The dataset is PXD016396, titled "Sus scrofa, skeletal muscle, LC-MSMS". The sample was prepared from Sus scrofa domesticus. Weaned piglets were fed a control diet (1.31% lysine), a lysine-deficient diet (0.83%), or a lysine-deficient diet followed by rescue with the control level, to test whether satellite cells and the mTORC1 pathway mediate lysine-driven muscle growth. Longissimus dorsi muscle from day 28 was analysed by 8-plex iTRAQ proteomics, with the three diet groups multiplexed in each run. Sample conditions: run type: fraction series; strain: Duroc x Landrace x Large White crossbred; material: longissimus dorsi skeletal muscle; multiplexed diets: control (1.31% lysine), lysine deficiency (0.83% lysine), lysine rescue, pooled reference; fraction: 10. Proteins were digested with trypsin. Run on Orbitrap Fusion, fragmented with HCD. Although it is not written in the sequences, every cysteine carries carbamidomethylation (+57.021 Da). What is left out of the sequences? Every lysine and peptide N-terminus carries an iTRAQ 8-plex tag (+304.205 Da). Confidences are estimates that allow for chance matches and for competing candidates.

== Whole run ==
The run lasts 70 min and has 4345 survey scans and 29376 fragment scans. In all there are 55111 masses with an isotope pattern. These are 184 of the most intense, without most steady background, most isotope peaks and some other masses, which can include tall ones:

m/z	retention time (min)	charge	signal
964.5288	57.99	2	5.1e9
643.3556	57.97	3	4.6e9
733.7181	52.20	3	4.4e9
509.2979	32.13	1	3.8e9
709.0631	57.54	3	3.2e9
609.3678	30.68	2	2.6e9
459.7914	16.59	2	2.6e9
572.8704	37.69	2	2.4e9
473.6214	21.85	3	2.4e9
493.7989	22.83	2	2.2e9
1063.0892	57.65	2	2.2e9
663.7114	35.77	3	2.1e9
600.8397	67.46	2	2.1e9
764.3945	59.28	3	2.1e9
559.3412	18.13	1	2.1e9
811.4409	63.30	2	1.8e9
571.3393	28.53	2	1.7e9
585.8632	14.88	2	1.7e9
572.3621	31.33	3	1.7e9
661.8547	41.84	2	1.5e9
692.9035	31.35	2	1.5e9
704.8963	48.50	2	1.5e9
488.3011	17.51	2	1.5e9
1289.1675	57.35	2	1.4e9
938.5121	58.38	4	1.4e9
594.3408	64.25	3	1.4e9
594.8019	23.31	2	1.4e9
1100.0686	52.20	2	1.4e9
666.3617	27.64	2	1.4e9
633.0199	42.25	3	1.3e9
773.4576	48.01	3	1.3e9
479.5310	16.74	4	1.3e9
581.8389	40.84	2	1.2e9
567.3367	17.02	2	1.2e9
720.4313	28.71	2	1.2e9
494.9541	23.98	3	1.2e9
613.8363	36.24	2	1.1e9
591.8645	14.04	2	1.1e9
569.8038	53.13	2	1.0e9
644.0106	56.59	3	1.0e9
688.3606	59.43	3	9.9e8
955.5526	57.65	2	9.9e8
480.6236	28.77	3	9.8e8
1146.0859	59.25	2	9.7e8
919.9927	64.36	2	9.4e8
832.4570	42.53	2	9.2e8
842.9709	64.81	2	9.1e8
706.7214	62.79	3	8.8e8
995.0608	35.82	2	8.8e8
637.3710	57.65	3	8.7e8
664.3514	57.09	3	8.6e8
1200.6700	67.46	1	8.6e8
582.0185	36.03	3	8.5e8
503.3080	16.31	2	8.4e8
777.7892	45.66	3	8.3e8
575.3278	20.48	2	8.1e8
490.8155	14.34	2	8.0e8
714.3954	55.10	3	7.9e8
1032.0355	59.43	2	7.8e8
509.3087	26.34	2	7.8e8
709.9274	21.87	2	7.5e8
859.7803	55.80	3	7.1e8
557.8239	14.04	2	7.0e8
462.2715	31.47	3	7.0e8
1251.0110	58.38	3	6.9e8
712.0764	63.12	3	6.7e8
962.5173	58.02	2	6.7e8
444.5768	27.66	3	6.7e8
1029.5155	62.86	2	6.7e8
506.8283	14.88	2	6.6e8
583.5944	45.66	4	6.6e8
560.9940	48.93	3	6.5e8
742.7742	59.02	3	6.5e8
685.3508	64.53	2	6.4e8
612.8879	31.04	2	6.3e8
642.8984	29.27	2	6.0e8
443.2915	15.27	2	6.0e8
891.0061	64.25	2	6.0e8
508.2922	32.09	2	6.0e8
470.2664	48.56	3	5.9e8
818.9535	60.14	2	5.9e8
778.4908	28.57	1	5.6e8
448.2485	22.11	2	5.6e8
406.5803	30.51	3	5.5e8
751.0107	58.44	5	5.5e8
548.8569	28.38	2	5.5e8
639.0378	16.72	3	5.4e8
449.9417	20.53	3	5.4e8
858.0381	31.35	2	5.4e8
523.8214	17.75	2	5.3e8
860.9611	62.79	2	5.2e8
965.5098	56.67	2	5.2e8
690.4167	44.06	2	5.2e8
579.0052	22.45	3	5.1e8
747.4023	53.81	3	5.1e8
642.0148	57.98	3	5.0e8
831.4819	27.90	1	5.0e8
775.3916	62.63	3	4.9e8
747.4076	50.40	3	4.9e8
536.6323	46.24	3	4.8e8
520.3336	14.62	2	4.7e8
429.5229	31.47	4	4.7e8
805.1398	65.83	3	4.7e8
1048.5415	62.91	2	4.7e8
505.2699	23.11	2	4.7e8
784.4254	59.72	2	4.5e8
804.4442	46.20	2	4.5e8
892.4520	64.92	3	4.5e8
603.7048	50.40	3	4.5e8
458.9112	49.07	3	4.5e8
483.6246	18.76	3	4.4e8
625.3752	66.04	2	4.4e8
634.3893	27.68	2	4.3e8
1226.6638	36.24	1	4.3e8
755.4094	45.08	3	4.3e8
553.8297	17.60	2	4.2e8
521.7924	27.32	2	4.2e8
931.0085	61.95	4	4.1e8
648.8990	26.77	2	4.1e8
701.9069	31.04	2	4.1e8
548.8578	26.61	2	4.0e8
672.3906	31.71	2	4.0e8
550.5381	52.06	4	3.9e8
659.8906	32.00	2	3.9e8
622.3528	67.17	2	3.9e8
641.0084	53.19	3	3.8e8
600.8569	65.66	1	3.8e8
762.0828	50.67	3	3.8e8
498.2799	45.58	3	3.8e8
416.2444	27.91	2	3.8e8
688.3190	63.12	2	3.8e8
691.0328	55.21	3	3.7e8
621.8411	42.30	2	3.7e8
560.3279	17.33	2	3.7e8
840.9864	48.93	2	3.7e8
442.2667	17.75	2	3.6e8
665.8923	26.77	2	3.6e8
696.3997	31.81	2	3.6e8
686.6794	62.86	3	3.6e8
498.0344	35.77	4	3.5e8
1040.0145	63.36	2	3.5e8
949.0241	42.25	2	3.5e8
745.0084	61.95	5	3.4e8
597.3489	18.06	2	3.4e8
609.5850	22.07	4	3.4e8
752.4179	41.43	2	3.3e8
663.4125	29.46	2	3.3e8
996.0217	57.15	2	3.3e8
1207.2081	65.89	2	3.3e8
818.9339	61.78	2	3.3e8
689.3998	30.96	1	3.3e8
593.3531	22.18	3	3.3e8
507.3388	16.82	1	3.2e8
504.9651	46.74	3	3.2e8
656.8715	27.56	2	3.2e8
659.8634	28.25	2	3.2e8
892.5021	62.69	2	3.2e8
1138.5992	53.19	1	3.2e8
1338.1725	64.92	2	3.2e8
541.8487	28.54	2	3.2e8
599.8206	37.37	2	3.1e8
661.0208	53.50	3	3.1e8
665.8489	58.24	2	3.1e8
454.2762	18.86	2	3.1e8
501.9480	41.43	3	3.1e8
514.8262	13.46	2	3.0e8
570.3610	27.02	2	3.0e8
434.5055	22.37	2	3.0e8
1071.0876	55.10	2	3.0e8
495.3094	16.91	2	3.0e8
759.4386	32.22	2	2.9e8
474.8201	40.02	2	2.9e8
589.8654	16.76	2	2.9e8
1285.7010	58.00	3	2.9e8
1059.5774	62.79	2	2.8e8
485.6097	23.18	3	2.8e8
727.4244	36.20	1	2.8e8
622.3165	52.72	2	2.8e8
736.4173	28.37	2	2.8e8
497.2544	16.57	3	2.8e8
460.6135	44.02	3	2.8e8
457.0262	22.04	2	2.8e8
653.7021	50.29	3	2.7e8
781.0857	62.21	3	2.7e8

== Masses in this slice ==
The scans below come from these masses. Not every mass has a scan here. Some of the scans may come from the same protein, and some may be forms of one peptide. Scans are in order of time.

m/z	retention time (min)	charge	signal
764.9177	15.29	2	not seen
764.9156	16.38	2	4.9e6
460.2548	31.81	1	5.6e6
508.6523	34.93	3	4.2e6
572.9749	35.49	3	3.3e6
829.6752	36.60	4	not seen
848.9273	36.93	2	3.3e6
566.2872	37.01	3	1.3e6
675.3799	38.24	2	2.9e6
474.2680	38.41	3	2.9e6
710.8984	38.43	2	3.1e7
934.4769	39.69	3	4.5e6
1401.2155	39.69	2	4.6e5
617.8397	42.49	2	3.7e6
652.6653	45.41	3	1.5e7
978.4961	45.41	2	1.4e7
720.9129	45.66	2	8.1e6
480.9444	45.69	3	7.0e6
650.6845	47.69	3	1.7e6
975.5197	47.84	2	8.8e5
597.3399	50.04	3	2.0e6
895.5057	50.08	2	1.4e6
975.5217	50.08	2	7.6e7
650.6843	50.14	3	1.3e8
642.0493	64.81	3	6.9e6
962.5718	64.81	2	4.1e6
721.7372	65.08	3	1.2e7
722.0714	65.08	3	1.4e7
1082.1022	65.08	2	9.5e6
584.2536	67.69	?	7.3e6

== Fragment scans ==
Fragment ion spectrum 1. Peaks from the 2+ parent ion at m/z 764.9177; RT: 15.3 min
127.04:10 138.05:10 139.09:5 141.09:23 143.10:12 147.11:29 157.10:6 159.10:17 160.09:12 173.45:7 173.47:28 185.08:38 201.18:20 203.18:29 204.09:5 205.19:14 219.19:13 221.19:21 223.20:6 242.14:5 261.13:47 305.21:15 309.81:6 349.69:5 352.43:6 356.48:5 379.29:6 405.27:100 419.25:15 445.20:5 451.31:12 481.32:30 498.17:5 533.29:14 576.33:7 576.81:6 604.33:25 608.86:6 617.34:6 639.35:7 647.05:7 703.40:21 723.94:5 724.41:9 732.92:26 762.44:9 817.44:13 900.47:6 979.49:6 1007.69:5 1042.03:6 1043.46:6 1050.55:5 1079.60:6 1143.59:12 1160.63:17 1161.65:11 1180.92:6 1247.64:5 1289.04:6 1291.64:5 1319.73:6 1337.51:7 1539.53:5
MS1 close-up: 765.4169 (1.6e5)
Fragment ions:
| m/z | ion |
|---|---|
| 451.31 | y1 +K |
| 419.25 | b1 +N |
| 533.29 | b2 +N |
| 604.33 | b3 +A |
| 703.40 | b4 +V |
| 817.44 | b5 +N |
| 762.44 | y4-64 |
| 900.47 | b6-64 |
| 576.33 | a3 |
| 732.92 | p-64^2 |
| 305.21 | intact tag |
Putative peptide: NNAVNM(+15.99)NK (fairly confident)
From: a variant or close relative of Nebulin isoform 3 (A0A481BBQ7)

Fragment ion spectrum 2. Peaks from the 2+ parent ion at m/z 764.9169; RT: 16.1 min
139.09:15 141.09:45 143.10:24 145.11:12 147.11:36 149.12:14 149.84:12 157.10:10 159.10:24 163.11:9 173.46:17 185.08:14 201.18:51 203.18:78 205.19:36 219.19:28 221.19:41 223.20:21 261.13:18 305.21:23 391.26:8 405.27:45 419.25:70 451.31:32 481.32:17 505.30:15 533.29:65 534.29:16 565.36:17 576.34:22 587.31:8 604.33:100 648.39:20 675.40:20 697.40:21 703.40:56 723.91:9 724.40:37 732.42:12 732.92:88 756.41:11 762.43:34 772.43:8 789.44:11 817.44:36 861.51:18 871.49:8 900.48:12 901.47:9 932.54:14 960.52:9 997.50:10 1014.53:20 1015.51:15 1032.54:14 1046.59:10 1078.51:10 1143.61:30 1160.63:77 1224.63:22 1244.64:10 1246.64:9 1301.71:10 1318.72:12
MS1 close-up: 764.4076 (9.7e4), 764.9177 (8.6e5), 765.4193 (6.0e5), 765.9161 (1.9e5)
The same precursor as scan 1. Recurring here: that scan's b1, b2, b3, b4, b5 and y1.
Fragment ions:
| m/z | ion |
|---|---|
| 451.31 | y1 +K |
| 565.36 | y2 +N |
| 419.25 | b1 +N |
| 533.29 | b2 +N |
| 604.33 | b3 +A |
| 703.40 | b4 +V |
| 817.44 | b5 +N |
| 1078.51 | b7 +M(+15.99)N |
| 648.39 | y3-64 |
| 762.43 | y4-64 |
| 861.51 | y5-64 |
| 932.54 | y6-64 |
| 587.31 | b3-17 |
| 900.48 | b6-64 |
| 391.26 | a1 |
| 505.30 | a2 |
| 576.34 | a3 |
| 675.40 | a4 |
| 789.44 | a5 |
| 732.92 | p-64^2 |
| 756.41 | p-17^2 |
Putative peptide: NNAVNM(+15.99)NK (confident)
From: a variant or close relative of Nebulin isoform 3 (A0A481BBQ7)

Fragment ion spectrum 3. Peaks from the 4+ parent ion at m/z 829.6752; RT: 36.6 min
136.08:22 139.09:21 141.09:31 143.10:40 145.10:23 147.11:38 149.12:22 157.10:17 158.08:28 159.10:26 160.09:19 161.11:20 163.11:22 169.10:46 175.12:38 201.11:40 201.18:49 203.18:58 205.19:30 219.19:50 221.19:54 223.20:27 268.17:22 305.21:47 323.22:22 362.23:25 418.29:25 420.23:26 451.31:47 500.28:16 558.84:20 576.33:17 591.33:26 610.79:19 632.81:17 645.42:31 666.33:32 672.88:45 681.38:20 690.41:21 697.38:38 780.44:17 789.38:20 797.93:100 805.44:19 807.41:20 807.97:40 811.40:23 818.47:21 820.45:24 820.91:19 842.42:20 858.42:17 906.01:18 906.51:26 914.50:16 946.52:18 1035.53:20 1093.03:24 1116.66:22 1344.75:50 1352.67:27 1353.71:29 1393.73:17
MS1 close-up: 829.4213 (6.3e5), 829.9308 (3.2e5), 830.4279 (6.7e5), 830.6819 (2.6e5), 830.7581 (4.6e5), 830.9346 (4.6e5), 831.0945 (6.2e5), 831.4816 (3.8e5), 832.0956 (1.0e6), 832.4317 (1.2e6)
Fragment ions:
| m/z | ion |
|---|---|
| 175.12 | y1 +R |
| 500.28 | y4 +PVE |
| 1116.66 | y7 +PSK |
| 558.84 | y7^2 |
| 1344.75 | y9 +PM |
| 672.88 | y9^2 |
| 681.38 | y16^3 |
| 842.42 | b5 |
| 136.08 | immonium Y |
Putative peptide: TSGYEQSDTSQP(+15.99)AVAQPMPSKPVER as its M+1 isotope (tentative)
From: a variant or close relative of Nebulin isoform 3 (A0A481BBQ7), if the peptide is right

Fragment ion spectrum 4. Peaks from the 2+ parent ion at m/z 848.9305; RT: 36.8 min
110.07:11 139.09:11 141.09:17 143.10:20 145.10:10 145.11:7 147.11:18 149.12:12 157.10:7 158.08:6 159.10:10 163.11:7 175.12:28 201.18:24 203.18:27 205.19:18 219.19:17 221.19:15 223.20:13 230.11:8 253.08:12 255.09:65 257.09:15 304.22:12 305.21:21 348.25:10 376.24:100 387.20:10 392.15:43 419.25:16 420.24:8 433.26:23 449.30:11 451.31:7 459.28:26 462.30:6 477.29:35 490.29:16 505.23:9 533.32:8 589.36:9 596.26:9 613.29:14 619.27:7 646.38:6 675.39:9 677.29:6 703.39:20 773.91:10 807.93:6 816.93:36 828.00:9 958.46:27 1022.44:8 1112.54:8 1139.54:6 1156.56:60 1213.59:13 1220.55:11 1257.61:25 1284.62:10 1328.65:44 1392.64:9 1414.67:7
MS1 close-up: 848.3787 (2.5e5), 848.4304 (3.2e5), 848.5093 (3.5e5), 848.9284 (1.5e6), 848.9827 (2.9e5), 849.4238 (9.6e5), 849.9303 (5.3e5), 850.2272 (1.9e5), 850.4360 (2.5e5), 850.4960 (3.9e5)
Fragment ions:
| m/z | ion |
|---|---|
| 175.12 | y1 +R |
| 677.29 | y5 |
| 1022.44 | y8 +PFT |
| 1220.55 | y10 +PT |
| 376.24 | b1 +A |
| 477.29 | b2 +T |
| 675.39 | b4 +PT |
| 613.29 | y5-64 |
| 459.28 | b2-18 |
| 348.25 | a1 |
| 449.30 | a2 |
| 816.93 | p-64^2 |
Putative peptide: ATPTPFTPEM(+15.99)ER (fairly confident)
From: a variant or close relative of Nebulin isoform 3 (A0A481BBQ7)

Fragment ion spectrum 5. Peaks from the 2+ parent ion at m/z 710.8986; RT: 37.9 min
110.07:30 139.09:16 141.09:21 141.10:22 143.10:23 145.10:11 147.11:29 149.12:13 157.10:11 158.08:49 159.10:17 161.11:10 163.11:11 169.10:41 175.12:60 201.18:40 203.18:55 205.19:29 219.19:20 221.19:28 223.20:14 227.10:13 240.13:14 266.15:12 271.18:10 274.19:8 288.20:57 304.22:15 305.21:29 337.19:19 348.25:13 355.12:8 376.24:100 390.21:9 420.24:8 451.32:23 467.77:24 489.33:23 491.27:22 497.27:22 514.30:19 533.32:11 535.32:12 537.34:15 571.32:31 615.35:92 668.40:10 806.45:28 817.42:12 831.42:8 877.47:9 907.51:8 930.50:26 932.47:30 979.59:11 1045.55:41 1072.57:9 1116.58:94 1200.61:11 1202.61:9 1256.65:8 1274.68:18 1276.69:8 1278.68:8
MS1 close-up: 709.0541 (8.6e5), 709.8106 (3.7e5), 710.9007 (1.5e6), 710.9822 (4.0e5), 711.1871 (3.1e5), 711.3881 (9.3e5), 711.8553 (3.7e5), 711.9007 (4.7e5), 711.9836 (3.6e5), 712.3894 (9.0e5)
Fragment ions:
| m/z | ion |
|---|---|
| 175.12 | y1 +R |
| 288.20 | y2 +L |
| 514.30 | y4 +PE |
| 615.35 | y5 +T |
| 831.42 | y7 +TD |
| 932.47 | y8 +T |
| 1045.55 | y9 +I |
| 376.24 | b1 +A |
| 489.33 | b2 +I |
| 806.45 | b5 +TTD |
| 907.51 | b6 +T |
| 271.18 | y2-17 |
| 497.27 | y4-17 |
| 348.25 | a1 |
Putative peptide: AITTDTPELR (confident)
From: a variant or close relative of Nebulin isoform 3 (A0A481BBQ7)

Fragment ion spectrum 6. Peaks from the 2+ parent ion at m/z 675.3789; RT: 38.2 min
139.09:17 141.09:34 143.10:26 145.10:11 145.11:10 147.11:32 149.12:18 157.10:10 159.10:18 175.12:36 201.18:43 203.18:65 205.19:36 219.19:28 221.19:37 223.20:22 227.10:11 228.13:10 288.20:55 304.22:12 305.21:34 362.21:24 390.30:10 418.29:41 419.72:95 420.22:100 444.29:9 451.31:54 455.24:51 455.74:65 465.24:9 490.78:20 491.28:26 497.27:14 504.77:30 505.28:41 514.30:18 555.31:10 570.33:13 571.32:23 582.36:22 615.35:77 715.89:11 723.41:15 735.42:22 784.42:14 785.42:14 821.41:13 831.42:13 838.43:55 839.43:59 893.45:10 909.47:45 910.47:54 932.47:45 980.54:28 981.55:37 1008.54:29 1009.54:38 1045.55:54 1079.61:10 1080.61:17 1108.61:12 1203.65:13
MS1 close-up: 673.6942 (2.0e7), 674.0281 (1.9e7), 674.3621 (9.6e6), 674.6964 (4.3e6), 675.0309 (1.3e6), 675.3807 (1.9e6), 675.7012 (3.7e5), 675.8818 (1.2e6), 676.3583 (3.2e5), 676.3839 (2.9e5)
Compared with scan 5, this peptide measures about 71.04 Da lighter. Recurring here: that scan's y1, y2, y4, y5, y7 and y8. Shifted by that mass: scan 5's b5 to 735.42 (b4 here).
Fragment ions:
| m/z | ion |
|---|---|
| 175.12 | y1 +R |
| 288.20 | y2 +L |
| 514.30 | y4 +PE |
| 615.35 | y5 +T |
| 831.42 | y7 +TD |
| 932.47 | y8 +T |
| 735.42 | b4 |
| 497.27 | y4-17 |
Putative peptide: ITTDTPELR (confident)
From: a variant or close relative of Nebulin isoform 3 (A0A481BBQ7)

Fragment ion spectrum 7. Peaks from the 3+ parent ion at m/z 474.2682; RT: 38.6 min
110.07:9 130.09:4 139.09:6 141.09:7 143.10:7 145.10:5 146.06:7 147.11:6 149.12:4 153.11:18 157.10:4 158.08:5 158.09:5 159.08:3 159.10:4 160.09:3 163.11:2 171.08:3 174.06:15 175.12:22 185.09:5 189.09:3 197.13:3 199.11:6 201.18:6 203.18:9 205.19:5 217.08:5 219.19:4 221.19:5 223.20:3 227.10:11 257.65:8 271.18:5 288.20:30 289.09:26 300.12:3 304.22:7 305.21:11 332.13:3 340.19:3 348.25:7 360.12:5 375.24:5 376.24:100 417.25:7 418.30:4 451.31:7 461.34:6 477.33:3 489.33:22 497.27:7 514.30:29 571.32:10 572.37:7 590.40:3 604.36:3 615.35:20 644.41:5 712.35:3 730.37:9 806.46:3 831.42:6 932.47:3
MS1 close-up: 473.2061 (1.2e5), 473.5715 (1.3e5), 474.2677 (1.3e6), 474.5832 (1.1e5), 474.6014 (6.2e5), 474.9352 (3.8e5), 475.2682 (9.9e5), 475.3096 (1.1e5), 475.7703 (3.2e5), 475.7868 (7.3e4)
The same neutral mass as scan 5, at another charge. Shared peaks include that scan's b5, y1, y2, y4, y5, y7 and y8.
Fragment ions:
| m/z | ion |
|---|---|
| 175.12 | y1 +R |
| 288.20 | y2 +L |
| 417.25 | y3 +E |
| 514.30 | y4 +P |
| 257.65 | y4^2 |
| 615.35 | y5 +T |
| 730.37 | y6 +D |
| 831.42 | y7 +T |
| 932.47 | y8 +T |
| 806.46 | b5 |
| 158.09 | y1-17 |
| 271.18 | y2-17 |
| 497.27 | y4-17 |
| 572.37 | b3-18 |
| 461.34 | a2 |
| 189.09 | internal TD-28 |
| 199.11 | internal TP |
| 217.08 | internal TD |
| 227.10 | internal PE |
| 340.19 | internal PEL |
Putative peptide: AITTDTPELR (confident)
From: a variant or close relative of Nebulin isoform 3 (A0A481BBQ7)

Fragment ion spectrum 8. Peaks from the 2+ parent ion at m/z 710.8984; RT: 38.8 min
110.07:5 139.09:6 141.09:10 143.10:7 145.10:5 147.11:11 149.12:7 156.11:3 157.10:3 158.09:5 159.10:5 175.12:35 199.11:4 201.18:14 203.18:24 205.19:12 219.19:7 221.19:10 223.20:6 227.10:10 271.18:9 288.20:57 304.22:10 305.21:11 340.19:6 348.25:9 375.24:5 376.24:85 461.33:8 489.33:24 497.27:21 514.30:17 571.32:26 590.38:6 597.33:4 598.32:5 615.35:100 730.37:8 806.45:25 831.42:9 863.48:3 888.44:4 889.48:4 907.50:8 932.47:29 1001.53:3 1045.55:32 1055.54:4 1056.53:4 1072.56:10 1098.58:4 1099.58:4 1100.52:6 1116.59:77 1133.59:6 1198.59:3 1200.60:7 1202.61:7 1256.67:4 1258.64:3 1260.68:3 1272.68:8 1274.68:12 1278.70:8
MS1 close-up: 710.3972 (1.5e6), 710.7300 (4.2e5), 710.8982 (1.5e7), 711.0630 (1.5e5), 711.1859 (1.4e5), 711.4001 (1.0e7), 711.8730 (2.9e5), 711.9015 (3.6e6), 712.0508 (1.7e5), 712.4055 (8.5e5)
The same precursor as scan 5. Shared peaks include scan 5's b6, y1, y2, y4, y5, y7, y8 and y9.
Fragment ions:
| m/z | ion |
|---|---|
| 175.12 | y1 +R |
| 288.20 | y2 +L |
| 514.30 | y4 +PE |
| 615.35 | y5 +T |
| 730.37 | y6 +D |
| 831.42 | y7 +T |
| 932.47 | y8 +T |
| 1045.55 | y9 +I |
| 376.24 | b1 +A |
| 489.33 | b2 +I |
| 590.38 | b3 +T |
| 806.45 | b5 +TD |
| 907.50 | b6 +T |
| 1133.59 | b8 +PE |
| 158.09 | y1-17 |
| 271.18 | y2-17 |
| 497.27 | y4-17 |
| 597.33 | y5-18 |
| 598.32 | y5-17 |
| 889.48 | b6-18 |
| 348.25 | a1 |
| 461.33 | a2 |
| 199.11 | internal TP |
| 227.10 | internal PE |
| 340.19 | internal PEL |
Putative peptide: AITTDTPELR (confident)
From: a variant or close relative of Nebulin isoform 3 (A0A481BBQ7)

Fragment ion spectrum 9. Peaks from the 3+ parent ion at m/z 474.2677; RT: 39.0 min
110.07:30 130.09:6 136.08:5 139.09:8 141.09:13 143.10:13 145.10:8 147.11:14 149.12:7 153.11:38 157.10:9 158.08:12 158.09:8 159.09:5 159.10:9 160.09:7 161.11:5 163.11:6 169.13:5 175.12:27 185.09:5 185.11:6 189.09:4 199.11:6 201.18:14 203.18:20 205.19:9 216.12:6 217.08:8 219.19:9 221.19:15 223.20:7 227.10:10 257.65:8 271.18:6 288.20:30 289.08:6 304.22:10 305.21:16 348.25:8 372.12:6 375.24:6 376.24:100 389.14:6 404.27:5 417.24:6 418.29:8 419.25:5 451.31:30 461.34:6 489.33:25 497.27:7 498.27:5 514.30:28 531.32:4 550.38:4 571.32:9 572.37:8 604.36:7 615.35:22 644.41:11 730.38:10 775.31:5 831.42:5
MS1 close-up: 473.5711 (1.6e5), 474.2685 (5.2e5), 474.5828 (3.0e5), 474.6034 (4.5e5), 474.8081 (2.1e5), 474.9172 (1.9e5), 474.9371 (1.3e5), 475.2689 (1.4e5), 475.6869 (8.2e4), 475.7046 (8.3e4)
Same neutral mass as scan 8, at another charge and at about the same time. Recurring here: that scan's b1, b2, y1, y2, y4, y5, y6 and y7.
Fragment ions:
| m/z | ion |
|---|---|
| 175.12 | y1 +R |
| 288.20 | y2 +L |
| 417.24 | y3 +E |
| 514.30 | y4 +P |
| 257.65 | y4^2 |
| 615.35 | y5 +T |
| 730.38 | y6 +D |
| 831.42 | y7 +T |
| 376.24 | b1 +A |
| 489.33 | b2 +I |
| 158.09 | y1-17 |
| 271.18 | y2-17 |
| 497.27 | y4-17 |
| 572.37 | b3-18 |
| 348.25 | a1 |
| 461.34 | a2 |
Putative peptide: AITTDTPELR (confident)
From: a variant or close relative of Nebulin isoform 3 (A0A481BBQ7)

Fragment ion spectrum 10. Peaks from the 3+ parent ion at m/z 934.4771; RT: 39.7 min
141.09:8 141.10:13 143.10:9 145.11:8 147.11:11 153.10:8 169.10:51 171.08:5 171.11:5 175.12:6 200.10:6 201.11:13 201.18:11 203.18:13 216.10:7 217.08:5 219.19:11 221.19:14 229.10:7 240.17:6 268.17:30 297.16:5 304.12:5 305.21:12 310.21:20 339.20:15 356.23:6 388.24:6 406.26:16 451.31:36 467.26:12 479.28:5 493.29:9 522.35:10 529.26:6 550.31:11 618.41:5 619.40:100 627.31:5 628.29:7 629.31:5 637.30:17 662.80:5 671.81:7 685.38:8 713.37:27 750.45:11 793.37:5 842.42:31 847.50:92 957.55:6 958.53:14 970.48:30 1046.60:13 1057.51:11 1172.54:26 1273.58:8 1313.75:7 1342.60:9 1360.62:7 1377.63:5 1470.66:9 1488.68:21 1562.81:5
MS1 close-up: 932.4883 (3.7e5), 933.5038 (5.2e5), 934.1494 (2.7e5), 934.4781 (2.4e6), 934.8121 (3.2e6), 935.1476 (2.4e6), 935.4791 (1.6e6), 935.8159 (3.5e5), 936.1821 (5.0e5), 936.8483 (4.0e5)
Fragment ions:
| m/z | ion |
|---|---|
| 451.31 | y1 +K |
| 522.35 | y2 +A |
| 619.40 | y3 +P |
| 310.21 | y3^2 |
| 750.45 | y4 +M |
| 847.50 | y5 +P |
| 1046.60 | y7 +AQ |
| 1313.75 | y10 +PAV |
| 406.26 | b1 +T |
| 493.29 | b2 +S |
| 550.31 | b3 +G |
| 713.37 | b4 +Y |
| 842.42 | b5 +E |
| 970.48 | b6 +Q |
| 1057.51 | b7 +S |
| 1172.54 | b8 +D |
| 1273.58 | b9 +T |
| 1360.62 | b10 +S |
| 1488.68 | b11 +Q |
| 958.53 | y6-17 |
| 1342.60 | b10-18 |
| 1470.66 | b11-18 |
| 685.38 | a4 |
| 141.10 | internal PA-28 |
| 169.10 | internal PA |
| 171.11 | internal AV |
| 200.10 | internal AQ |
| 201.11 | internal PM-28 |
| 216.10 | internal QS |
| 217.08 | internal DT |
| 229.10 | internal PM |
| 268.17 | internal PAV |
| 297.16 | internal QPA |
| 304.12 | internal SDT |
| 339.20 | internal PAVA |
| 467.26 | internal PAVAQ |
Putative peptide: TSGYEQSDTSQPAVAQPMPAK (confident)
From: Nebulin isoform 3 (A0A481BBQ7)

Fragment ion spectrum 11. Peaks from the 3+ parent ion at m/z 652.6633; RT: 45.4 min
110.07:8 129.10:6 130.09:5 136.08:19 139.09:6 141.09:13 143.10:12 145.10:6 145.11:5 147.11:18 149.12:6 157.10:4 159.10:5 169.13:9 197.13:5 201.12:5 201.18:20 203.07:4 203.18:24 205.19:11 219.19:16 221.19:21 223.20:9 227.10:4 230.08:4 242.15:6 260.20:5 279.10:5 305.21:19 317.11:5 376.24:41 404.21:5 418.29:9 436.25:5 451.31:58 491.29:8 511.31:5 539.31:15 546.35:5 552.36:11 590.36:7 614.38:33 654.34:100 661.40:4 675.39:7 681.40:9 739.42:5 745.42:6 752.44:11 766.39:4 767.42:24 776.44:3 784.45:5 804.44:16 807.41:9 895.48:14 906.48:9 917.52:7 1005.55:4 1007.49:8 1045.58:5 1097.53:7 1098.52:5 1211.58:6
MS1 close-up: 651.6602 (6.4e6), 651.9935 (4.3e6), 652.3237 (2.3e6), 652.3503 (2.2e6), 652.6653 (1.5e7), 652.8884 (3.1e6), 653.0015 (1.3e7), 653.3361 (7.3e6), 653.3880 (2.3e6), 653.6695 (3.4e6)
Fragment ions:
| m/z | ion |
|---|---|
| 451.31 | y1 +K |
| 614.38 | y2 +Y |
| 745.42 | y3 +M |
| 376.24 | b1 +A |
| 539.31 | b2 +Y |
| 654.34 | b3 +D |
| 767.42 | b4 +L |
| 895.48 | b5 +Q |
| 1097.53 | b7 +SD |
| 1211.58 | b8 +N |
| 511.31 | a2 |
| 739.42 | a4 |
| 203.07 | internal SD |
| 230.08 | internal DN |
| 242.15 | internal LQ |
| 279.10 | internal YD |
| 317.11 | internal SDN |
| 136.08 | immonium Y |
Putative peptide: AYDLQSDNMYK (confident)
From: a variant or close relative of Nebulin isoform 3 (A0A481BBQ7)

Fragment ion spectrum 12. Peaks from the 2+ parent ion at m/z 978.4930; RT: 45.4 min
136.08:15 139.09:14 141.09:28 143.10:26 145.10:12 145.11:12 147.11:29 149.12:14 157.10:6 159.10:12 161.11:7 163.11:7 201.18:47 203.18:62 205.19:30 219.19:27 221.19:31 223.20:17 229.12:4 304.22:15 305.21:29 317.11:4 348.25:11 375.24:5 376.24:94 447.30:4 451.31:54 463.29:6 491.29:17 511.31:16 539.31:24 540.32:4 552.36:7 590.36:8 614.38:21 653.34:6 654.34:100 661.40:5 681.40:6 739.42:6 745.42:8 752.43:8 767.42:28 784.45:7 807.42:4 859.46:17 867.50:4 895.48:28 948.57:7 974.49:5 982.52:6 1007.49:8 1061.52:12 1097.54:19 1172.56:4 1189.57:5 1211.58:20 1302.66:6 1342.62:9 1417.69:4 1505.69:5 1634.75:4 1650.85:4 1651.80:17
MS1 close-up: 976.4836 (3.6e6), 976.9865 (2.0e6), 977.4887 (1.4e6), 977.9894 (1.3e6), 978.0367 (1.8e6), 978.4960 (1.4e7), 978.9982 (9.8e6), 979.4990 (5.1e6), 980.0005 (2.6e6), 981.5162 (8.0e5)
The same neutral mass as scan 11, in a different charge state and at about the same time. Shared peaks include scan 11's b3, b4, b5, b7, b8, y1, y2 and y3.
Fragment ions:
| m/z | ion |
|---|---|
| 451.31 | y1 +K |
| 614.38 | y2 +Y |
| 745.42 | y3 +M |
| 859.46 | y4 +N |
| 974.49 | y5 +D |
| 1061.52 | y6 +S |
| 1189.57 | y7 +Q |
| 1302.66 | y8 +L |
| 1417.69 | y9 +D |
| 376.24 | b1 +A |
| 539.31 | b2 +Y |
| 654.34 | b3 +D |
| 767.42 | b4 +L |
| 895.48 | b5 +Q |
| 982.52 | b6 +S |
| 1097.54 | b7 +D |
| 1211.58 | b8 +N |
| 1342.62 | b9 +M |
| 1505.69 | b10 +Y |
| 1172.56 | y7-17 |
| 348.25 | a1 |
| 511.31 | a2 |
| 739.42 | a4 |
| 229.12 | internal DL |
| 317.11 | internal SDN |
| 136.08 | immonium Y |
Putative peptide: AYDLQSDNMYK (confident)
From: a variant or close relative of Nebulin isoform 3 (A0A481BBQ7)

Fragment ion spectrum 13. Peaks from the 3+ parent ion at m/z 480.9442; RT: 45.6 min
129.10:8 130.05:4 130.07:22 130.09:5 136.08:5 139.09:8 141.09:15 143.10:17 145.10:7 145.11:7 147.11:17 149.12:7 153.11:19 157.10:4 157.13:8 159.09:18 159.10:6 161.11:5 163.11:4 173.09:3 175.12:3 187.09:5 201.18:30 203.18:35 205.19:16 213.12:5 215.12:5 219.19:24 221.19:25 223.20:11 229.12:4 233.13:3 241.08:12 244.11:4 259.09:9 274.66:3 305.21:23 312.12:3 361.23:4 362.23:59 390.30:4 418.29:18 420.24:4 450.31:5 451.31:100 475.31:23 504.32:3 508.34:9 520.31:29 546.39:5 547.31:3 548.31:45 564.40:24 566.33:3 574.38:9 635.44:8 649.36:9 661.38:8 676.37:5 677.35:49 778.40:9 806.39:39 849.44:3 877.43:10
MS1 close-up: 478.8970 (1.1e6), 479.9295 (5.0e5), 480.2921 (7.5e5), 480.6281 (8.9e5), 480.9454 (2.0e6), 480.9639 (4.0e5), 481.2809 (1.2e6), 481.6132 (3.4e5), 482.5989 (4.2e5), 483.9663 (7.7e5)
Fragment ions:
| m/z | ion |
|---|---|
| 451.31 | y1 +K |
| 564.40 | y2 +L |
| 635.44 | y3 +A |
| 362.23 | b1 +G |
| 548.31 | b2 +W |
| 677.35 | b3 +E |
| 806.39 | b4 +E |
| 877.43 | b5 +A |
| 520.31 | a2 |
| 649.36 | a3 |
| 778.40 | a4 |
| 241.08 | internal EE-18 |
| 259.09 | internal EE |
| 159.09 | immonium W |
| 305.21 | intact tag |
Putative peptide: GWEEALK (confident)
From: a variant or close relative of Nebulin isoform 3 (A0A481BBQ7)

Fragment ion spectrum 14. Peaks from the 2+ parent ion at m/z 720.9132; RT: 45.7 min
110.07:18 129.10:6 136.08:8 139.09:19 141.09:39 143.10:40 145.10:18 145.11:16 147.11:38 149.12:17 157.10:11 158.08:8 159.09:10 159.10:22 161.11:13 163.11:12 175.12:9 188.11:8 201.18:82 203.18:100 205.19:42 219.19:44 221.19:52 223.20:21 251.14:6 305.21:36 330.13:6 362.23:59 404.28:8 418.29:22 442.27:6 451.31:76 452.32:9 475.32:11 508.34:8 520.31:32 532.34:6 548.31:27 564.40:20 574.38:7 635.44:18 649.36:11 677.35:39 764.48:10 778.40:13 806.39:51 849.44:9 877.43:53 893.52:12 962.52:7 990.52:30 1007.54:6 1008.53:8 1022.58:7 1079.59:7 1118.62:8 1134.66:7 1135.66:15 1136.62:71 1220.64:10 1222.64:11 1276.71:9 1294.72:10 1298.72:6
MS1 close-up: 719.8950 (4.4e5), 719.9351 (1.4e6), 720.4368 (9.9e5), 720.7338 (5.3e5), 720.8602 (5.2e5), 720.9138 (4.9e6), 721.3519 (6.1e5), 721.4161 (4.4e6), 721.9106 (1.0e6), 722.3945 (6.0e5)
The same neutral mass as scan 13, at another charge and at about the same time. The peaks in common include scan 13's b1, b2, b3, b4, b5, y1, y2 and y3.
Fragment ions:
| m/z | ion |
|---|---|
| 451.31 | y1 +K |
| 564.40 | y2 +L |
| 635.44 | y3 +A |
| 764.48 | y4 +E |
| 893.52 | y5 +E |
| 1079.59 | y6 +W |
| 362.23 | b1 +G |
| 548.31 | b2 +W |
| 677.35 | b3 +E |
| 806.39 | b4 +E |
| 877.43 | b5 +A |
| 990.52 | b6 +L |
| 520.31 | a2 |
| 649.36 | a3 |
| 778.40 | a4 |
| 849.44 | a5 |
| 962.52 | a6 |
| 330.13 | internal EEA |
| 159.09 | immonium W |
Putative peptide: GWEEALK (confident)
From: a variant or close relative of Nebulin isoform 3 (A0A481BBQ7)

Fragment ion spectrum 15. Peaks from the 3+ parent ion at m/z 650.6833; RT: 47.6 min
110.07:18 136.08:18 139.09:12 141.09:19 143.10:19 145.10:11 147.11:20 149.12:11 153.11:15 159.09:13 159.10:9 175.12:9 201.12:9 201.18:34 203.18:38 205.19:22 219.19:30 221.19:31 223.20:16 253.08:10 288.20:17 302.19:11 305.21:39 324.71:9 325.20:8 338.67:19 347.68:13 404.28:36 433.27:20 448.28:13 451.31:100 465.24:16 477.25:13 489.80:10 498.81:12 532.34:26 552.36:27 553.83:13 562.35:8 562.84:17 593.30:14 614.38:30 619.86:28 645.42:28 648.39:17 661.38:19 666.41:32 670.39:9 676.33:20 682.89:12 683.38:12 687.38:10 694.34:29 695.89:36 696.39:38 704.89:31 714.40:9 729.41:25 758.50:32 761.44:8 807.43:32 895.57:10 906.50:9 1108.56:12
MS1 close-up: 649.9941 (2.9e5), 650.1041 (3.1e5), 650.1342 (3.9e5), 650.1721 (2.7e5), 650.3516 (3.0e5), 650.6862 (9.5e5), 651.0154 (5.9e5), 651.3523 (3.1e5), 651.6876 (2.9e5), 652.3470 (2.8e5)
Fragment ions:
| m/z | ion |
|---|---|
| 451.31 | y1 +K |
| 614.38 | y2 +Y |
| 729.41 | y3 +D |
| 465.24 | b1 +C |
| 593.30 | b2 +Q |
| 694.34 | b3 +T |
| 807.43 | b4 +L |
| 906.50 | b5 +V |
| 1108.56 | b7 +SD |
| 619.86 | y8-18^2 |
| 676.33 | b3-18 |
| 136.08 | immonium Y |
Putative peptide: CQTLVSDIDYK (confident)
From: a variant or close relative of Nebulin isoform 3 (A0A481BBQ7)

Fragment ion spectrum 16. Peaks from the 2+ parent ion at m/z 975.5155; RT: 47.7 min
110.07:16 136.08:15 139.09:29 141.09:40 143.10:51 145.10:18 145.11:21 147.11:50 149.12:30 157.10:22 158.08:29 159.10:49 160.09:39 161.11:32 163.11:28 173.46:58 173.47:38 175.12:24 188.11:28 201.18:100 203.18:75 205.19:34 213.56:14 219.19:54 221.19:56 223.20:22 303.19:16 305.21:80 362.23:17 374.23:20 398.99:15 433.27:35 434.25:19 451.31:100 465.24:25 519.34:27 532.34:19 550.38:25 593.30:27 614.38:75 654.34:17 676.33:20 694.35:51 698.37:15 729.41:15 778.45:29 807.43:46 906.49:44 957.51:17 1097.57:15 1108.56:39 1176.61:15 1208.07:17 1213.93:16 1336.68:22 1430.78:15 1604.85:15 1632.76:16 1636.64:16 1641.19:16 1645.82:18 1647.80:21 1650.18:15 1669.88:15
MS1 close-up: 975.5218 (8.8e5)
The same neutral mass as scan 15, in a different charge state and at about the same time. The peaks in common include that scan's b2, b3, b4, b5, b7, y1, y2 and y3.
Fragment ions:
| m/z | ion |
|---|---|
| 451.31 | y1 +K |
| 614.38 | y2 +Y |
| 729.41 | y3 +D |
| 957.51 | y5 +DI |
| 465.24 | b1 +C |
| 593.30 | b2 +Q |
| 694.35 | b3 +T |
| 807.43 | b4 +L |
| 906.49 | b5 +V |
| 1108.56 | b7 +SD |
| 1336.68 | b9 +ID |
| 676.33 | b3-18 |
| 136.08 | immonium Y |
Putative peptide: CQTLVSDIDYK (confident)
From: a variant or close relative of Nebulin isoform 3 (A0A481BBQ7)

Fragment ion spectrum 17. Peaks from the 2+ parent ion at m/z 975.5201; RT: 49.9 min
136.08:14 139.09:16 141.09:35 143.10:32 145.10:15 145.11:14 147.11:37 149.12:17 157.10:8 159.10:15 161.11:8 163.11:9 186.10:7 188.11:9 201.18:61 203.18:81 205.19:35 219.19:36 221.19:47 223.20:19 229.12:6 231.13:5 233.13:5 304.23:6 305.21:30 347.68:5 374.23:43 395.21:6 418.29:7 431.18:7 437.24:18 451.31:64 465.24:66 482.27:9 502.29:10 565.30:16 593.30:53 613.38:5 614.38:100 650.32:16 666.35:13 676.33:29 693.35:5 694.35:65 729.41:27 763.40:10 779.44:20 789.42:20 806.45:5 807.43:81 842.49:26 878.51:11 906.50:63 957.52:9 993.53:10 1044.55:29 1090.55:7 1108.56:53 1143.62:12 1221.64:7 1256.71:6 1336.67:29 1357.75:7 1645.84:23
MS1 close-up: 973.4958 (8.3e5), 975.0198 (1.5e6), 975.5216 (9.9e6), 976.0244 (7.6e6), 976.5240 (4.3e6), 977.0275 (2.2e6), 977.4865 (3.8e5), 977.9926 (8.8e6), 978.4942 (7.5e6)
The same neutral mass as scan 15, in a different charge state, but 2 min later. The peaks in common include that scan's b2, b3, b4, b5, b7, y1, y2 and y3.
Fragment ions:
| m/z | ion |
|---|---|
| 451.31 | y1 +K |
| 614.38 | y2 +Y |
| 729.41 | y3 +D |
| 842.49 | y4 +I |
| 957.52 | y5 +D |
| 1044.55 | y6 +S |
| 1143.62 | y7 +V |
| 1256.71 | y8 +L |
| 1357.75 | y9 +T |
| 465.24 | b1 +C |
| 593.30 | b2 +Q |
| 694.35 | b3 +T |
| 807.43 | b4 +L |
| 906.50 | b5 +V |
| 993.53 | b6 +S |
| 1108.56 | b7 +D |
| 1221.64 | b8 +I |
| 1336.67 | b9 +D |
| 676.33 | b3-18 |
| 789.42 | b4-18 |
| 1090.55 | b7-18 |
| 437.24 | a1 |
| 565.30 | a2 |
| 666.35 | a3 |
| 779.44 | a4 |
| 878.51 | a5 |
| 229.12 | internal DI |
| 136.08 | immonium Y |
Putative peptide: CQTLVSDIDYK (confident)
From: a variant or close relative of Nebulin isoform 3 (A0A481BBQ7)

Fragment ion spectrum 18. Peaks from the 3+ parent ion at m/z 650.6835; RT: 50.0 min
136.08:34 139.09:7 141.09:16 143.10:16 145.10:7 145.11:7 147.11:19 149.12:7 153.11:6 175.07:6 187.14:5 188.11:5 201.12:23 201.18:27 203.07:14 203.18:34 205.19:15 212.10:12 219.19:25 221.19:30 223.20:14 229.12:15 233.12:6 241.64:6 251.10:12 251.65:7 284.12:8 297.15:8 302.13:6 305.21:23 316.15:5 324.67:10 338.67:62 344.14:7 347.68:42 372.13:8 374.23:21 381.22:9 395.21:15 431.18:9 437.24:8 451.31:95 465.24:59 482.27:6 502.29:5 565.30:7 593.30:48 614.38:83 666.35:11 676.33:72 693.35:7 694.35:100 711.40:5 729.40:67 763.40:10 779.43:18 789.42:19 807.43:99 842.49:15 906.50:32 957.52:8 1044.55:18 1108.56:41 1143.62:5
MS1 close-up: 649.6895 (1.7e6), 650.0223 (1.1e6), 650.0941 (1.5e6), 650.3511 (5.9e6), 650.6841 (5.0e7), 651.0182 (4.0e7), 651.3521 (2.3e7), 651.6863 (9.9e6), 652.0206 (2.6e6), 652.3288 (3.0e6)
The same precursor as scan 15, but 2 min later. Shared peaks include scan 15's b2, b3, b4, b5, b7, y1, y2 and y3.
Fragment ions:
| m/z | ion |
|---|---|
| 451.31 | y1 +K |
| 614.38 | y2 +Y |
| 729.40 | y3 +D |
| 842.49 | y4 +I |
| 957.52 | y5 +D |
| 1044.55 | y6 +S |
| 1143.62 | y7 +V |
| 465.24 | b1 +C |
| 593.30 | b2 +Q |
| 694.35 | b3 +T |
| 807.43 | b4 +L |
| 906.50 | b5 +V |
| 1108.56 | b7 +SD |
| 711.40 | y3-18 |
| 676.33 | b3-18 |
| 789.42 | b4-18 |
| 437.24 | a1 |
| 565.30 | a2 |
| 666.35 | a3 |
| 779.43 | a4 |
| 175.07 | internal SD-28 |
| 201.12 | internal DI-28 |
| 203.07 | internal SD |
| 229.12 | internal DI |
| 284.12 | internal VSD-18 |
| 302.13 | internal VSD |
| 344.14 | internal DID |
| 431.18 | internal SDID |
| 136.08 | immonium Y |
Putative peptide: CQTLVSDIDYK (confident)
From: a variant or close relative of Nebulin isoform 3 (A0A481BBQ7)

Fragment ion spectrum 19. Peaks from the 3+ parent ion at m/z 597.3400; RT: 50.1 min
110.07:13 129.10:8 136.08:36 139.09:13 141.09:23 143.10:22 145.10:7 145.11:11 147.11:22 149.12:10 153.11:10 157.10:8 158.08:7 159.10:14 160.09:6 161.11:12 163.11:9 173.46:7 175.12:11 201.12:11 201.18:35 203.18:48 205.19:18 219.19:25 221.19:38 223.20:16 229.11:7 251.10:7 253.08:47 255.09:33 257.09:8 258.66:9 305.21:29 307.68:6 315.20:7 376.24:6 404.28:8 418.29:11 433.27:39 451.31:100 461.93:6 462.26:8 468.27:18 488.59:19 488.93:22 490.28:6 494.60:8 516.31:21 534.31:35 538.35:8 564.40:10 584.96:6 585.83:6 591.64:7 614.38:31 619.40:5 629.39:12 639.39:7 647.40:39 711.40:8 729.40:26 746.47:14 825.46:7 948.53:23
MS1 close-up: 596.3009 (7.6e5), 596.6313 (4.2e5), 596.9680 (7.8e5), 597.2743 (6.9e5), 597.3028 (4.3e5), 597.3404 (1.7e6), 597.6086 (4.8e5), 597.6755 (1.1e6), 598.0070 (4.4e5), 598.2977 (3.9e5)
Relative to scan 16, the neutral mass is about 160.02 Da lighter. Recurring here: that scan's y1, y2 and y3. Moved by the same mass: scan 16's b2 to 433.27 (b1 here), b4 to 647.40 (b3 here), b5 to 746.47 (b4 here), b7 to 948.53 (b6 here).
Fragment ions:
| m/z | ion |
|---|---|
| 451.31 | y1 +K |
| 614.38 | y2 +Y |
| 729.40 | y3 +D |
| 433.27 | b1 +Q |
| 534.31 | b2 +T |
| 647.40 | b3 +L |
| 746.47 | b4 +V |
| 948.53 | b6 +SD |
| 711.40 | y3-18 |
| 825.46 | y4-17 |
| 516.31 | b2-18 |
| 629.39 | b3-18 |
| 619.40 | a3 |
| 136.08 | immonium Y |
| 305.21 | intact tag |
Putative peptide: QTLVSDIDYK (confident)
From: a variant or close relative of Nebulin isoform 3 (A0A481BBQ7)

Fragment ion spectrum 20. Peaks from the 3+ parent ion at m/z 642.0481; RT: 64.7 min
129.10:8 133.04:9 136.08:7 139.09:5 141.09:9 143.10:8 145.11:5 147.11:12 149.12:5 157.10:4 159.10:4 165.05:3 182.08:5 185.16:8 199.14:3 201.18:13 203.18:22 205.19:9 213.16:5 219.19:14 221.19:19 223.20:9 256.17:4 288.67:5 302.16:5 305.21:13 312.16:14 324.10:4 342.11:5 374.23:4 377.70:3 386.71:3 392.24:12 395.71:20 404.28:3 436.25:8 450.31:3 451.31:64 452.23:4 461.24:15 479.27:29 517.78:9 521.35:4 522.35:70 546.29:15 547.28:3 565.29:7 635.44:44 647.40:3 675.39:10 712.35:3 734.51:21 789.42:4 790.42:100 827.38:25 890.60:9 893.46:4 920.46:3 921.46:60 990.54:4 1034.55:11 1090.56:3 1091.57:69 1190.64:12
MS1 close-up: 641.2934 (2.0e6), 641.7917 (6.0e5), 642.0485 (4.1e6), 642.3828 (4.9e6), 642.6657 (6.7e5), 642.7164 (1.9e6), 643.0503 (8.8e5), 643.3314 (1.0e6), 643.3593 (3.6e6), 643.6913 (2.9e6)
Fragment ions:
| m/z | ion |
|---|---|
| 451.31 | y1 +K |
| 522.35 | y2 +A |
| 635.44 | y3 +L |
| 734.51 | y4 +V |
| 890.60 | y6 +GV |
| 392.24 | b1 +S |
| 479.27 | b2 +S |
| 675.39 | b4 +PV |
| 790.42 | b5 +D |
| 921.46 | b6 +M |
| 1034.55 | b7 +L |
| 1091.57 | b8 +G |
| 1190.64 | b9 +V |
| 647.40 | a4 |
| 893.46 | a6 |
| 129.10 | internal GV-28 |
| 157.10 | internal GV |
| 185.16 | internal VL-28 |
| 199.14 | internal VV |
| 213.16 | internal VL |
| 256.17 | internal GVV |
| 312.16 | internal PVD |
Putative peptide: SSPVDMLGVVLAK (confident)
From: a variant or close relative of Nebulin isoform 3 (A0A481BBQ7)

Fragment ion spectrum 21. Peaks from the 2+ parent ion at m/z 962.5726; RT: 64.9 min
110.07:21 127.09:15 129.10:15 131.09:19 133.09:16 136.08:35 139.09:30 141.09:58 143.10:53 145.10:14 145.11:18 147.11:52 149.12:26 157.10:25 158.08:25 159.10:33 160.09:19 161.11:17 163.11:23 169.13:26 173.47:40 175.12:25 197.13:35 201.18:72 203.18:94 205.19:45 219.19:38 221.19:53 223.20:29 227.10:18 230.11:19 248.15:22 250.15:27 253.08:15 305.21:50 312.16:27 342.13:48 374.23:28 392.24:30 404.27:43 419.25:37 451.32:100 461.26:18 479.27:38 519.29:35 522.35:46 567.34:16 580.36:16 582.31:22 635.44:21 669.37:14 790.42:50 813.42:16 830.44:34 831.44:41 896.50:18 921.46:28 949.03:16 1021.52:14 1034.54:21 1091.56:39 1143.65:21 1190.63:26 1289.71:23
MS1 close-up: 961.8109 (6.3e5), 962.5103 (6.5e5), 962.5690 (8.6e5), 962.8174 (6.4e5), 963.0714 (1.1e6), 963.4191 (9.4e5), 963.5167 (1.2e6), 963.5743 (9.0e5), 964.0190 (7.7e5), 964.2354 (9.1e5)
Same neutral mass as scan 20, in a different charge state and at about the same time. Shared peaks include that scan's b5, b6, b7, b8, b9, y1, y2 and y3.
Fragment ions:
| m/z | ion |
|---|---|
| 451.32 | y1 +K |
| 522.35 | y2 +A |
| 635.44 | y3 +L |
| 392.24 | b1 +S |
| 479.27 | b2 +S |
| 790.42 | b5 +PVD |
| 921.46 | b6 +M |
| 1034.54 | b7 +L |
| 1091.56 | b8 +G |
| 1190.63 | b9 +V |
| 461.26 | b2-18 |
| 312.16 | internal PVD |
| 305.21 | intact tag |
Putative peptide: SSPVDMLGVVLAK (confident)
From: a variant or close relative of Nebulin isoform 3 (A0A481BBQ7)

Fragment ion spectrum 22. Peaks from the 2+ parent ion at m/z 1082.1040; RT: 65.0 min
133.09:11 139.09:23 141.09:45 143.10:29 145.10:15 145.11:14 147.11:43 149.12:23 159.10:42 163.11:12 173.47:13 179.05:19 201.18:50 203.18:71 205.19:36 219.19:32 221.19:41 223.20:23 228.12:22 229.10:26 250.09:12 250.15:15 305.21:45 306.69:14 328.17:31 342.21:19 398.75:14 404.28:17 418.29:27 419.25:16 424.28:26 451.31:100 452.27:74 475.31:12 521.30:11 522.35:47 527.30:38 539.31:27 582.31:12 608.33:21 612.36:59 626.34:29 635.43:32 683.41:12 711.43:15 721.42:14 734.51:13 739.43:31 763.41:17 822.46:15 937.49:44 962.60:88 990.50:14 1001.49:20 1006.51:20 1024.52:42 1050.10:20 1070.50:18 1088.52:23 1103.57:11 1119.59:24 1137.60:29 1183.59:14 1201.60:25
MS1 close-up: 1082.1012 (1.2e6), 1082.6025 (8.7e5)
Fragment ions:
| m/z | ion |
|---|---|
| 451.31 | y1 +K |
| 522.35 | y2 +A |
| 635.43 | y3 +L |
| 734.51 | y4 +V |
| 962.60 | y6 +PM |
| 452.27 | b1 +F |
| 539.31 | b2 +S |
| 626.34 | b3 +S |
| 739.43 | b4 +L |
| 1001.49 | b6 +M(+15.99)D |
| 1088.52 | b7 +S |
| 1201.60 | b8 +I |
| 521.30 | b2-18 |
| 608.33 | b3-18 |
| 721.42 | b4-18 |
| 822.46 | b5-64 |
| 937.49 | b6-64 |
| 1024.52 | b7-64 |
| 1070.50 | b7-18 |
| 1137.60 | b8-64 |
| 1183.59 | b8-18 |
| 424.28 | a1 |
| 711.43 | a4 |
| 1050.10 | p-64^2 |
| 328.17 | internal PMV |
Putative peptide: FSSLM(+15.99)DSIPMVLAK (confident)
From: a variant or close relative of Nebulin isoform 3 (A0A481BBQ7)

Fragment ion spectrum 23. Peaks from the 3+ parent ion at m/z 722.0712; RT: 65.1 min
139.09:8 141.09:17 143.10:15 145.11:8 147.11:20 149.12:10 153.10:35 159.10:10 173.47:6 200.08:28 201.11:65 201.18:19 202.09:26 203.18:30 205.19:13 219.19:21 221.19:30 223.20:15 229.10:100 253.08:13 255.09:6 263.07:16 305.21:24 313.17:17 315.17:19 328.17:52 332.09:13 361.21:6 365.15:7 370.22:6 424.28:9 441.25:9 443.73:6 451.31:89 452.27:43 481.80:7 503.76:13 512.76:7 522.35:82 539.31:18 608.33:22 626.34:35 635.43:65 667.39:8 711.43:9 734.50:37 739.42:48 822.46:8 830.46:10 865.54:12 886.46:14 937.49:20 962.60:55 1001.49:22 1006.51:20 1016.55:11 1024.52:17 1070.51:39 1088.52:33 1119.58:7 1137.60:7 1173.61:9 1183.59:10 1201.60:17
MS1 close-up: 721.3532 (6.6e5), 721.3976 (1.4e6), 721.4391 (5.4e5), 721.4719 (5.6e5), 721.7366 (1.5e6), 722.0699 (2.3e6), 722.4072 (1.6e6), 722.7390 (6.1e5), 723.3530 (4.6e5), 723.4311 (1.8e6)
Fragment ions:
| m/z | ion |
|---|---|
| 451.31 | y1 +K |
| 522.35 | y2 +A |
| 635.43 | y3 +L |
| 734.50 | y4 +V |
| 865.54 | y5 +M |
| 962.60 | y6 +P |
| 481.80 | y6^2 |
| 539.31 | b2 +FS |
| 626.34 | b3 +S |
| 739.42 | b4 +L |
| 886.46 | b5 +M(+15.99) |
| 1001.49 | b6 +D |
| 1088.52 | b7 +S |
| 1201.60 | b8 +I |
| 608.33 | b3-18 |
| 822.46 | b5-64 |
| 937.49 | b6-64 |
| 1024.52 | b7-64 |
| 1070.51 | b7-18 |
| 1137.60 | b8-64 |
| 1183.59 | b8-18 |
| 424.28 | a1 |
| 711.43 | a4 |
| 1173.61 | a8 |
| 201.11 | internal PM-28 |
| 229.10 | internal PM |
| 263.07 | internal M(+15.99)D |
| 328.17 | internal PMV |
Putative peptide: FSSLM(+15.99)DSIPMVLAK as its M+1 isotope (confident)
From: a variant or close relative of Nebulin isoform 3 (A0A481BBQ7)

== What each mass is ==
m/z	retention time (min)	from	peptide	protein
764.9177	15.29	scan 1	NNAVNM(+15.99)NK	a variant or close relative of Nebulin isoform 3 (A0A481BBQ7)
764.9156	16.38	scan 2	NNAVNM(+15.99)NK	a variant or close relative of Nebulin isoform 3 (A0A481BBQ7)
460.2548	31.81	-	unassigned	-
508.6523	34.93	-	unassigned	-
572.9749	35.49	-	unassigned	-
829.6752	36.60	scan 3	TSGYEQSDTSQP(+15.99)AVAQPMPSKPVER as its M+1 isotope (uncertain)	a variant or close relative of Nebulin isoform 3 (A0A481BBQ7), if the peptide is right
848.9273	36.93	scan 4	ATPTPFTPEM(+15.99)ER	a variant or close relative of Nebulin isoform 3 (A0A481BBQ7)
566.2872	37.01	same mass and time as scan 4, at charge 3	ATPTPFTPEM(+15.99)ER	a variant or close relative of Nebulin isoform 3 (A0A481BBQ7)
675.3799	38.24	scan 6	ITTDTPELR	a variant or close relative of Nebulin isoform 3 (A0A481BBQ7)
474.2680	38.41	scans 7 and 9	AITTDTPELR	a variant or close relative of Nebulin isoform 3 (A0A481BBQ7)
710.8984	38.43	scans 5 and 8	AITTDTPELR	a variant or close relative of Nebulin isoform 3 (A0A481BBQ7)
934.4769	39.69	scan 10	TSGYEQSDTSQPAVAQPMPAK	Nebulin isoform 3 (A0A481BBQ7)
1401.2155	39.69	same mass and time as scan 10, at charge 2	TSGYEQSDTSQPAVAQPMPAK	Nebulin isoform 3 (A0A481BBQ7)
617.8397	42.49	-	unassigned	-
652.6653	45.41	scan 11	AYDLQSDNMYK	a variant or close relative of Nebulin isoform 3 (A0A481BBQ7)
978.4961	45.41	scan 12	AYDLQSDNMYK	a variant or close relative of Nebulin isoform 3 (A0A481BBQ7)
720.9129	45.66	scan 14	GWEEALK	a variant or close relative of Nebulin isoform 3 (A0A481BBQ7)
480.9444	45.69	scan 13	GWEEALK	a variant or close relative of Nebulin isoform 3 (A0A481BBQ7)
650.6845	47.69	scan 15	CQTLVSDIDYK	a variant or close relative of Nebulin isoform 3 (A0A481BBQ7)
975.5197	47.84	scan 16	CQTLVSDIDYK	a variant or close relative of Nebulin isoform 3 (A0A481BBQ7)
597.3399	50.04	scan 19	QTLVSDIDYK	a variant or close relative of Nebulin isoform 3 (A0A481BBQ7)
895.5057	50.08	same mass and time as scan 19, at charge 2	QTLVSDIDYK	a variant or close relative of Nebulin isoform 3 (A0A481BBQ7)
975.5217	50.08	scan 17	CQTLVSDIDYK	a variant or close relative of Nebulin isoform 3 (A0A481BBQ7)
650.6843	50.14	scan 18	CQTLVSDIDYK	a variant or close relative of Nebulin isoform 3 (A0A481BBQ7)
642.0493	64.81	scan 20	SSPVDMLGVVLAK	a variant or close relative of Nebulin isoform 3 (A0A481BBQ7)
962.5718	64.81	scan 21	SSPVDMLGVVLAK	a variant or close relative of Nebulin isoform 3 (A0A481BBQ7)
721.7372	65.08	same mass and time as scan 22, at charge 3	FSSLM(+15.99)DSIPMVLAK	a variant or close relative of Nebulin isoform 3 (A0A481BBQ7)
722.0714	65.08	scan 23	FSSLM(+15.99)DSIPMVLAK as its M+1 isotope	a variant or close relative of Nebulin isoform 3 (A0A481BBQ7)
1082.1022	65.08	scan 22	FSSLM(+15.99)DSIPMVLAK	a variant or close relative of Nebulin isoform 3 (A0A481BBQ7)
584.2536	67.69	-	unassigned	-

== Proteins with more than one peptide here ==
- Scans 1, 2, 4, 5, 6, 7, 8, 9, 10, 11, 12, 13, 14, 15, 16, 17, 18, 19, 20, 21, 22 and 23: 11 peptides of Nebulin isoform 3 (A0A481BBQ7) or of its close relatives. Scan 3 may belong here too.